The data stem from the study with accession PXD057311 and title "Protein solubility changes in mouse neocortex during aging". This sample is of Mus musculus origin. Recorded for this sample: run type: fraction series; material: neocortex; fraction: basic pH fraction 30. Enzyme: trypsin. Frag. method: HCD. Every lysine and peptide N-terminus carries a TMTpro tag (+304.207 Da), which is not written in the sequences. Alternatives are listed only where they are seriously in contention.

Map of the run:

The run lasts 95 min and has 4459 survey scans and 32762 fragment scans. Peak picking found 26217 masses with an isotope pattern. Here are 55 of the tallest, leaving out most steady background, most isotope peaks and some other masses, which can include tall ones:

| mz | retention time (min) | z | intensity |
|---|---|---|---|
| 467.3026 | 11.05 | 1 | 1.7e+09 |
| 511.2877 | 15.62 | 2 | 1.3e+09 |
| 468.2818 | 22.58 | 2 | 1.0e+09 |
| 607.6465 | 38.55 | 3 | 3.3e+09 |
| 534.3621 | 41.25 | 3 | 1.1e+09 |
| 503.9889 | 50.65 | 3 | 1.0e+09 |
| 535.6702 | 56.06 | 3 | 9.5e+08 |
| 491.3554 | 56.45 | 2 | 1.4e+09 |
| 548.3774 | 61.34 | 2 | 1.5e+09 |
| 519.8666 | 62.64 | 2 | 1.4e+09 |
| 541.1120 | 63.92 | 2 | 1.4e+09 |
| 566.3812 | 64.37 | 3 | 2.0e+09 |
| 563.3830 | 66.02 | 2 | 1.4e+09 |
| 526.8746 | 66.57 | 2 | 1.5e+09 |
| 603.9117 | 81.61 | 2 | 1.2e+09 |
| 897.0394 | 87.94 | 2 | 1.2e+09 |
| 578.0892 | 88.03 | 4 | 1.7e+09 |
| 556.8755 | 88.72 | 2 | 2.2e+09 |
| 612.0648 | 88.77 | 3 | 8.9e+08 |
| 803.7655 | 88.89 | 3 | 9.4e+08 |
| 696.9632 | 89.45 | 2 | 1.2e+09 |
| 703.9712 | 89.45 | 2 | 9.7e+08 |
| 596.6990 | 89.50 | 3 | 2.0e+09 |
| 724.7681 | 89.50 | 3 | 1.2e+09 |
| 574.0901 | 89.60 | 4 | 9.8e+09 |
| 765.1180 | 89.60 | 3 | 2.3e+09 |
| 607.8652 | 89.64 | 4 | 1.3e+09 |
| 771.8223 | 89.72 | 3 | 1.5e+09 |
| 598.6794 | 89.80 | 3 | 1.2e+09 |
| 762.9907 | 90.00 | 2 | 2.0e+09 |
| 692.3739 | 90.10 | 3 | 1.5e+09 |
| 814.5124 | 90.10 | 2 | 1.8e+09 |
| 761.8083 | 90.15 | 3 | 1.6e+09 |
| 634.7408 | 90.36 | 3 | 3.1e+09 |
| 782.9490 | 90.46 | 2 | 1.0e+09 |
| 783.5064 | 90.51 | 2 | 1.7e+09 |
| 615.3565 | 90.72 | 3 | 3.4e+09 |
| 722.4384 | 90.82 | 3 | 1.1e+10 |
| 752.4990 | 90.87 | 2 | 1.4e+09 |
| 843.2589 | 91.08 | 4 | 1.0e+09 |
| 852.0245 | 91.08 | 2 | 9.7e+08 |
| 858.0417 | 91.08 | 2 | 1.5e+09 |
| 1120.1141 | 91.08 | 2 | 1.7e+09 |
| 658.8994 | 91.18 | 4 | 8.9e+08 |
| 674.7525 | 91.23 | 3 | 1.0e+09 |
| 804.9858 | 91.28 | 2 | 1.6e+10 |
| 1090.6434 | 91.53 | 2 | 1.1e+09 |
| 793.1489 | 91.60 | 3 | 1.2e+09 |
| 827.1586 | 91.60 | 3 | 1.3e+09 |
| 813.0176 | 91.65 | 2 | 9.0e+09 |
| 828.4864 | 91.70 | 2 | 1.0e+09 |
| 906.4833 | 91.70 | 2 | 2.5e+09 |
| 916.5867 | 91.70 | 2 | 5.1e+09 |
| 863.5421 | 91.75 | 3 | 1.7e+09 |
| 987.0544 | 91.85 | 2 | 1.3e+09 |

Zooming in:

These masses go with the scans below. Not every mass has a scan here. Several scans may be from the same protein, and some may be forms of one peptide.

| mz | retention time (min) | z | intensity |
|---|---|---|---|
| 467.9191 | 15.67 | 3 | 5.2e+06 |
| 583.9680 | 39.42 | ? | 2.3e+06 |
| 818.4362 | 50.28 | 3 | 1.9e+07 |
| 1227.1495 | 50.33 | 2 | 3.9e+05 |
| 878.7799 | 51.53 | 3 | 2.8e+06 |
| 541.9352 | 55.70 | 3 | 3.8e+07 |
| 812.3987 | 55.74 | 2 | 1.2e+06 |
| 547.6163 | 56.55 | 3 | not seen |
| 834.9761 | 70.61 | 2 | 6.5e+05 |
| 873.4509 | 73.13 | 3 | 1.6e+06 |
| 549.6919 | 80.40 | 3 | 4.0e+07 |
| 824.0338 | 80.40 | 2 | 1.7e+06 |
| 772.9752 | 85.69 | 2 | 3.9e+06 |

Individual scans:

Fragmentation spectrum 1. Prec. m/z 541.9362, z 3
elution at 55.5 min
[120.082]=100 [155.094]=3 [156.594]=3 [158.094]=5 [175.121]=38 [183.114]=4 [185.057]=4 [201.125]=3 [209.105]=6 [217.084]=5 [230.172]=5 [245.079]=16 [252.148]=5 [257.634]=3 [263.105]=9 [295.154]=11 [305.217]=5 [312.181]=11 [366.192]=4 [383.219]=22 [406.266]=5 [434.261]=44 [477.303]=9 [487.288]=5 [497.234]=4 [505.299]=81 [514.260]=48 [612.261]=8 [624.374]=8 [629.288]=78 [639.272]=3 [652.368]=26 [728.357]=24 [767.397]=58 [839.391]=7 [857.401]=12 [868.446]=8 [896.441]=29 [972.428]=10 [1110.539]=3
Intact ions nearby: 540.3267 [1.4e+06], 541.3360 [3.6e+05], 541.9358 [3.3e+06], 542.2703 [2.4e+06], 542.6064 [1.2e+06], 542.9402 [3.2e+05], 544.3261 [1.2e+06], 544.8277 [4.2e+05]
Interpreted peaks: y1 +R (175.121), y2 +H (312.181), y2(2+) (156.594), y3 +A (383.219), y4 +M (514.260), y4(2+) (257.634), y5 +D (629.288), y6 +V (728.357), y7 +E (857.401), y8 +D (972.428), b1 +E (434.261), b2 +A (505.299), b3 +F (652.368), b4 +D (767.397), b5 +E (896.441), b7 +VD (1110.539), y1-NH3 (158.094), y2-NH3 (295.154), y3-NH3 (366.192), y4-NH3 (497.234), y5-NH3 (612.261), y7-H2O (839.391), b2-H2O (487.288), a1 (406.266), a2 (477.303), a3 (624.374), a5 (868.446), int AH (209.105), int DE-CO (217.084), int DE (245.079), int FD (263.105), imm(F) (120.082), whole tag (305.217)
Top candidate: EAFDEVDMAHR - confident, 99%
Protein: ADP-ribosylhydrolase ARH3 (Adprs, Q8CG72)

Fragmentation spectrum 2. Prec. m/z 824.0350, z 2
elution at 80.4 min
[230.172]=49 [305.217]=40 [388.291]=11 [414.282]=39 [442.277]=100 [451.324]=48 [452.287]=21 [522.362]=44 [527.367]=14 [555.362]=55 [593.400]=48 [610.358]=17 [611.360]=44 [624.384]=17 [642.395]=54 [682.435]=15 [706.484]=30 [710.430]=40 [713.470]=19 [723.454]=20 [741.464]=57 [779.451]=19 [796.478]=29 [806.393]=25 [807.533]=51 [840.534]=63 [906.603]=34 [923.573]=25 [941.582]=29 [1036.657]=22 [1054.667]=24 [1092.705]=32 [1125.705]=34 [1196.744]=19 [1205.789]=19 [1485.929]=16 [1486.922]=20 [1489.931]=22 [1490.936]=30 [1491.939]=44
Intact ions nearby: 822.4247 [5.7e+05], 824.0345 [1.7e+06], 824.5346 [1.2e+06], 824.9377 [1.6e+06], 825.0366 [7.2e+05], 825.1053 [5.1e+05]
Interpreted peaks: y1 +K (451.324), y2 +A (522.362), y3 +A (593.400), y4 +L (706.484), y5 +T (807.533), y6 +V (906.603), y8 +SV (1092.705), y9 +L (1205.789), b1 +H (442.277), b2 +L (555.362), b3 +S (642.395), b4 +V (741.464), b5 +V (840.534), b6 +T (941.582), b7 +L (1054.667), b8 +A (1125.705), b9 +A (1196.744), b3-H2O (624.384), b4-H2O (723.454), b6-H2O (923.573), b7-H2O (1036.657), a1 (414.282), a2 (527.367), a4 (713.470), whole tag (305.217)
Top candidate: HLSVVTLAAK - confident, 99%
Protein: COP9 signalosome complex subunit 7a (Cops7a, Q9CZ04)

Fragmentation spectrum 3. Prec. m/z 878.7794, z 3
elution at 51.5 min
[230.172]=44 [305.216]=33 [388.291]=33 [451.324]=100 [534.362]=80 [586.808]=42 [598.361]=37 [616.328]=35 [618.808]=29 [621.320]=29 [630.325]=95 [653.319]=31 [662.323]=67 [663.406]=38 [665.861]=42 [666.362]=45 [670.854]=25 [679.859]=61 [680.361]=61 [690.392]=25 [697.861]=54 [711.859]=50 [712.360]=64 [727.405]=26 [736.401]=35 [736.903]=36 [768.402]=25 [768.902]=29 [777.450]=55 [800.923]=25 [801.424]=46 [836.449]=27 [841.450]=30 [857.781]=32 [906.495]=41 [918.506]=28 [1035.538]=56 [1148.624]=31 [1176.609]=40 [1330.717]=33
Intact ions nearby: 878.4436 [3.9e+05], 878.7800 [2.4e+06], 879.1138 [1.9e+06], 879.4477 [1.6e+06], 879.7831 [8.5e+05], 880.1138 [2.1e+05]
Interpreted peaks: y1 +K (451.324), y2 +M[Oxidation] (598.361), y3 +E (727.405), y4 +N (841.450), b3 +NRD (690.392), b5 +VE (918.506), b8(2+) +M[Oxidation]GN (618.808), b9(2+) +S (662.323), b10(2+) +V (711.859), b11(2+) +I (768.402), y2-CH4SO (534.362), y3-CH4SO (663.406), y4-CH4SO (777.450), y5-CH4SO (906.495), y6-CH4SO (1035.538), y7-CH4SO (1148.624), b9-H2O(2+) (653.319), whole tag (305.216), b10(2+) isotope (712.360), b11(2+) isotope (768.902)
Top candidate: NRDVEM[Oxidation]GNSVIEENEM[Oxidation]K - confident, 99%
Protein: Excitatory amino acid transporter 1 (Slc1a3, P56564)

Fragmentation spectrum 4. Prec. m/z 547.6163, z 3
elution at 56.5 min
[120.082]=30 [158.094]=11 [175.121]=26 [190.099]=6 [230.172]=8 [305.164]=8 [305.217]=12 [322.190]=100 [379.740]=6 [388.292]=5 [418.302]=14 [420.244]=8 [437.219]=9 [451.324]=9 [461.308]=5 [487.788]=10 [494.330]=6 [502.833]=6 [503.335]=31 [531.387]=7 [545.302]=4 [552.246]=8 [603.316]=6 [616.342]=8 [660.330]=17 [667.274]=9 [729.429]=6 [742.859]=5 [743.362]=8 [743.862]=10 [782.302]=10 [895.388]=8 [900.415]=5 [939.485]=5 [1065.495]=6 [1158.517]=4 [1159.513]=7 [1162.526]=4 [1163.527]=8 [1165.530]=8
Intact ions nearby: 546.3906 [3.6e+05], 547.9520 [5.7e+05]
Interpreted peaks: y1 +R (175.121), y2 +F (322.190), y3 +D (437.219), y4 +D (552.246), y5 +D (667.274), y6 +D (782.302), y7 +I (895.388), y9 +GI (1065.495), b1 +D (420.244), b6(2+) (487.788), b7(2+) +D (545.302), b9(2+) +DD (660.330), y1-NH3 (158.094), y2-NH3 (305.164), b3-NH3 (616.342), b4-NH3 (729.429), imm(F) (120.082), whole tag (305.217)
Top candidate: DRGIIDDDDFR - confident, 99%
Protein: Terminal uridylyltransferase 7 (Tut7, Q5BLK4)

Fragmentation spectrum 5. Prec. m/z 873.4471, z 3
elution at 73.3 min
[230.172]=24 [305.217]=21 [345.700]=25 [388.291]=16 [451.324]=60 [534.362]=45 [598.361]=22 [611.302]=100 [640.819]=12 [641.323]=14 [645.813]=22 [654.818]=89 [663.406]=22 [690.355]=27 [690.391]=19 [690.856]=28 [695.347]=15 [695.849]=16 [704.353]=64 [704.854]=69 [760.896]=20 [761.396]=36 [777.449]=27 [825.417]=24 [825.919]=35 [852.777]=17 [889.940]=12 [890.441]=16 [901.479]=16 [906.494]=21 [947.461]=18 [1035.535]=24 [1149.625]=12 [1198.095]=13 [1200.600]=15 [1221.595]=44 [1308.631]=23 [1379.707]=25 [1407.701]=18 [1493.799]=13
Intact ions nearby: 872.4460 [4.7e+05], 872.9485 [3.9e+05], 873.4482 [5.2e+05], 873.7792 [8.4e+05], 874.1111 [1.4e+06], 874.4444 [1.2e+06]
Against scan 3, this peptide measures about 16.00 Da lighter. Recurring here: scan 3's b3, y1 and y2.
Interpreted peaks: y1 +K (451.324), y2 +M[Oxidation] (598.361), b3 +NRD (690.391), b3(2+) (345.700), y6-CH4SO (1035.535), y9-H2O(2+) (690.856), b5-NH3 (901.479), b9-NH3(2+) (645.813), b10-NH3(2+) (695.347), whole tag (305.217), b10-NH3(2+) isotope (695.849)
Top candidate: NRDVEMGNSVIEENEM[Oxidation]K - possible, 55%
Protein: Excitatory amino acid transporter 1 (Slc1a3, P56564), if the peptide is right

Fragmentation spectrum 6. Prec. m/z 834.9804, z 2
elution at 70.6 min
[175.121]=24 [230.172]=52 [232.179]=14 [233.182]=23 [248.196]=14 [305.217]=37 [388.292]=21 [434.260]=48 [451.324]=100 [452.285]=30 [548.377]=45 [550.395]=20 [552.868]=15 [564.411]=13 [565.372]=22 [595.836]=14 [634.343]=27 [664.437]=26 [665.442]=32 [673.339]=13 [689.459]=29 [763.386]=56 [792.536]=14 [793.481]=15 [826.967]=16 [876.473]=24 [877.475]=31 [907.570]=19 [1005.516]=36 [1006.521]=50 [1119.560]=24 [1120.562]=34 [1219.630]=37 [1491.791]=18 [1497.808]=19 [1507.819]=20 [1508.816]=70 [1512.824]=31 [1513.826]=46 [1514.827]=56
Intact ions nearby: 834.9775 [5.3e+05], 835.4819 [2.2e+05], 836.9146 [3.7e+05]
Interpreted peaks: y1 +K (451.324), y2 +V (550.395), y3 +N (664.437), y4 +E (793.481), b1 +E (434.260), b3 +AE (634.343), b4 +E (763.386), b5 +L (876.473), b6 +E (1005.516), b7 +N (1119.560), whole tag (305.217)
Top candidate: EAEELENVK - probable, 95%
Protein: Uncharacterized protein C7orf57 homolog (Gm11992, Q5SS90)

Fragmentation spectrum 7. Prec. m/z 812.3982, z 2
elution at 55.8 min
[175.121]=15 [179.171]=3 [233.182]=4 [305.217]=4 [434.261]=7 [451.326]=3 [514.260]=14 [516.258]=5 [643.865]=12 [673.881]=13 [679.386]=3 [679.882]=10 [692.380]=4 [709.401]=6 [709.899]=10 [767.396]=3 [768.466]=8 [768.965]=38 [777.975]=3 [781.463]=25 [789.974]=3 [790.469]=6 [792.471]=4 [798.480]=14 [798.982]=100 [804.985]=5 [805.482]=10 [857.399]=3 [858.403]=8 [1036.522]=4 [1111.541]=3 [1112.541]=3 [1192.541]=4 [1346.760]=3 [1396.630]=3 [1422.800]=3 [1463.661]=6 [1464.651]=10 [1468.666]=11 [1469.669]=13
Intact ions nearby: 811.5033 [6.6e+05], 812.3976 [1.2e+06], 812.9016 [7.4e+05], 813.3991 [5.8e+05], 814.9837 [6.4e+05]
Same neutral mass as scan 1, in a different charge state and at about the same time. Shared peaks include scan 1's b1, b4, y1, y4 and y7.
Interpreted peaks: y1 +R (175.121), y4 +MAH (514.260), y7 +EVD (857.399), b1 +E (434.261), b4 +AFD (767.396), whole tag (305.217)
Top candidate: EAFDEVDMAHR - probable, 90%
Protein: ADP-ribosylhydrolase ARH3 (Adprs, Q8CG72)

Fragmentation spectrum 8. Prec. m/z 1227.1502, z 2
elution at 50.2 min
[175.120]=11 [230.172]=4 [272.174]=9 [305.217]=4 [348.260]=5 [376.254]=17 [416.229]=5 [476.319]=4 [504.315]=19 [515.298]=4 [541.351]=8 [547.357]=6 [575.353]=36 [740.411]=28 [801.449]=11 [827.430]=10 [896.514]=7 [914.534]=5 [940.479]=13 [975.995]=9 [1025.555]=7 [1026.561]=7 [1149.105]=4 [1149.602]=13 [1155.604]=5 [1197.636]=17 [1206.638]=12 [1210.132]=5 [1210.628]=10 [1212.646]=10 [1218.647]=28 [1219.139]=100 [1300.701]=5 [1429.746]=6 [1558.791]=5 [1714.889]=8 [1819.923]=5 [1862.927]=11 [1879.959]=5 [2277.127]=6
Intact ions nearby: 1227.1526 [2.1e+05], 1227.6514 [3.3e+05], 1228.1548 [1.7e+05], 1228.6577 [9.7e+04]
Interpreted peaks: y1 +R (175.120), y2 +P (272.174), y4 +GS (416.229), y5 +V (515.298), y8 +PGA (740.411), y9 +R (896.514), y10 +E (1025.555), b1 +A (376.254), b2 +Q (504.315), b3 +A (575.353), b5 +PE (801.449), b6 +L (914.534), a1 (348.260), a2 (476.319), a3 (547.357), prec-NH3(2+) (1218.647), whole tag (305.217), y10 isotope (1026.561)
Top candidate: AQAPELQQEEERPGAVGSPR - confident, 99%
Protein: IQ motif and SEC7 domain-containing protein 3 (Iqsec3, Q3TES0)

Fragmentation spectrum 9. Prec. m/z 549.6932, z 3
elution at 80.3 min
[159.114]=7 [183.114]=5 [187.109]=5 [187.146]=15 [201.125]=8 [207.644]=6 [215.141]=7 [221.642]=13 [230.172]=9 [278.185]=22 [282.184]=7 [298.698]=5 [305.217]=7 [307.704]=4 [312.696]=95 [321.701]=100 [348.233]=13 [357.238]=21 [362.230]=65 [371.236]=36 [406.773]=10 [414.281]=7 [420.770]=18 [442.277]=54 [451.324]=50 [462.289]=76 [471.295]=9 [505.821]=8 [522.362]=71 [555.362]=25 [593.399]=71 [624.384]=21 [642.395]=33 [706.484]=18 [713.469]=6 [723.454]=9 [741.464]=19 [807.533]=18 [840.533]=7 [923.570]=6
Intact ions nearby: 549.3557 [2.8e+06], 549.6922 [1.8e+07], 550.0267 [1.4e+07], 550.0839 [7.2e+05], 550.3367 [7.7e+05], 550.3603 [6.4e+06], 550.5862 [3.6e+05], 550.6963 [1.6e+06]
Same neutral mass as scan 2, in a different charge state and at about the same time. Recurring here: scan 2's b3, b4, b5, y1, y2, y3, y4 and y5.
Interpreted peaks: y1 +K (451.324), y2 +A (522.362), y3 +A (593.399), y4 +L (706.484), y5 +T (807.533), b1 +H (442.277), b1(2+) (221.642), b2 +L (555.362), b2(2+) (278.185), b3 +S (642.395), b3(2+) (321.701), b4 +V (741.464), b4(2+) (371.236), b5 +V (840.533), b5(2+) (420.770), b6(2+) +T (471.295), b3-H2O (624.384), b3-H2O(2+) (312.696), b4-H2O (723.454), b4-H2O(2+) (362.230), b6-H2O (923.570), b6-H2O(2+) (462.289), a1 (414.281), a4 (713.469), int SV-CO (159.114), int LS-H2O (183.114), int SV (187.109), int TL-CO (187.146), int LS (201.125), int TL (215.141), whole tag (305.217)
Top candidate: HLSVVTLAAK - confident, 99%
Protein: COP9 signalosome complex subunit 7a (Cops7a, Q9CZ04)

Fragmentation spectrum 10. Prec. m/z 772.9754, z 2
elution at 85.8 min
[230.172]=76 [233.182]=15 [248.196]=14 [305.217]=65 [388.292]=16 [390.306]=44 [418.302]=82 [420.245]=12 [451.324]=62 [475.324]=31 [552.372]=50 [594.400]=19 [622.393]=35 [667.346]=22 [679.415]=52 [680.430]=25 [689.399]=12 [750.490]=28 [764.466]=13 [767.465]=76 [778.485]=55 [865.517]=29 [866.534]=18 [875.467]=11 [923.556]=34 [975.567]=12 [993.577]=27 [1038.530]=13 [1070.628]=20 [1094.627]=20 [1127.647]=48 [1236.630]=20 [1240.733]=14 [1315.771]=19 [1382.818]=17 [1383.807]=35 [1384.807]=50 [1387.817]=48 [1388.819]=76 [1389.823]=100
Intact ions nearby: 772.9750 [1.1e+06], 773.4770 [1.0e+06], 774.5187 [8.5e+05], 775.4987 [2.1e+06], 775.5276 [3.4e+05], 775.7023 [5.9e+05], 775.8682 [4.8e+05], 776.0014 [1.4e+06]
Interpreted peaks: y1 +K (451.324), y2 +T (552.372), y3 +Q (680.430), y4 +S (767.465), y5 +V (866.534), y6 +G (923.556), y7 +F (1070.628), y8 +G (1127.647), b1 +L (418.302), b2 +G (475.324), b3 +F (622.393), b4 +G (679.415), b5 +V (778.485), b6 +S (865.517), b7 +Q (993.577), b8 +T (1094.627), b7-H2O (975.567), a1 (390.306), a3 (594.400), a5 (750.490), prec-NH3(2+) (764.466), whole tag (305.217)
Top candidate: LGFGVSQTK - confident, 99%
Protein: N-acetylneuraminate lyase (Npl, Q9DCJ9)

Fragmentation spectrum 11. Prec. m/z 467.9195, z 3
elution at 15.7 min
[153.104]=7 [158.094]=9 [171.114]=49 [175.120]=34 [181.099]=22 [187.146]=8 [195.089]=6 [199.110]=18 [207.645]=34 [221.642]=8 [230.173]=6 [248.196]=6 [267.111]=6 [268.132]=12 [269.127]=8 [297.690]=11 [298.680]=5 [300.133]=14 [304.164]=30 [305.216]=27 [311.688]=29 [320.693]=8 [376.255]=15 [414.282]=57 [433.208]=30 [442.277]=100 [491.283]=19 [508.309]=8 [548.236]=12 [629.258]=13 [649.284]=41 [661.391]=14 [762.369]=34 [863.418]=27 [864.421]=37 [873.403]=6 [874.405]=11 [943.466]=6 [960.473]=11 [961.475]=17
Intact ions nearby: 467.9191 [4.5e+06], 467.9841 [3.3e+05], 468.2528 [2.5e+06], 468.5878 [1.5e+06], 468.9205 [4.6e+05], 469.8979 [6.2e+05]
Interpreted peaks: y1 +R (175.120), y2 +E (304.164), y3 +E (433.208), y4 +D (548.236), y5 +T (649.284), y6 +I (762.369), y7 +T (863.418), y8 +P (960.473), b1 +H (442.277), b1(2+) (221.642), b3(2+) +PT (320.693), y1-NH3 (158.094), b3-H2O(2+) (311.688), a1 (414.282), int PT-CO (171.114), int PT-H2O (181.099), int PT (199.110), whole tag (305.216)
Top candidate: HPTITDEER - confident, 99%
Protein: Vesicular glutamate transporter 2 (Slc17a6, Q8BLE7)

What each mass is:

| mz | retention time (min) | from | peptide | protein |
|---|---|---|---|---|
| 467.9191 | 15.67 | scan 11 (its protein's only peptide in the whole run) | HPTITDEER | Slc17a6 (rests on one peptide) |
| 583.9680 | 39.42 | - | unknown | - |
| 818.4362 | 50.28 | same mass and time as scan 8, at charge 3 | AQAPELQQEEERPGAVGSPR | Iqsec3 |
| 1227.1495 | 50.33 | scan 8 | AQAPELQQEEERPGAVGSPR | Iqsec3 |
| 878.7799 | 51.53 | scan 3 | NRDVEM[Oxidation]GNSVIEENEM[Oxidation]K | Slc1a3 |
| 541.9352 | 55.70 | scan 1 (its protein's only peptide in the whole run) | EAFDEVDMAHR | Adprs (rests on one peptide) |
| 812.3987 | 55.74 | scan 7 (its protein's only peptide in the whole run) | EAFDEVDMAHR | Adprs (rests on one peptide) |
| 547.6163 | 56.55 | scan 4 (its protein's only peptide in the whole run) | DRGIIDDDDFR | Tut7 (rests on one peptide) |
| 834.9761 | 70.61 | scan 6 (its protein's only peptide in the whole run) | EAEELENVK | Gm11992 (rests on one peptide) |
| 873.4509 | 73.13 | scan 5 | NRDVEMGNSVIEENEM[Oxidation]K (uncertain) | Slc1a3, if the peptide is right |
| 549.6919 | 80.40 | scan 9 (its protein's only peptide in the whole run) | HLSVVTLAAK | Cops7a (rests on one peptide) |
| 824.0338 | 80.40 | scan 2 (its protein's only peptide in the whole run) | HLSVVTLAAK | Cops7a (rests on one peptide) |
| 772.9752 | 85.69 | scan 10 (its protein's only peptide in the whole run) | LGFGVSQTK | Npl (rests on one peptide) |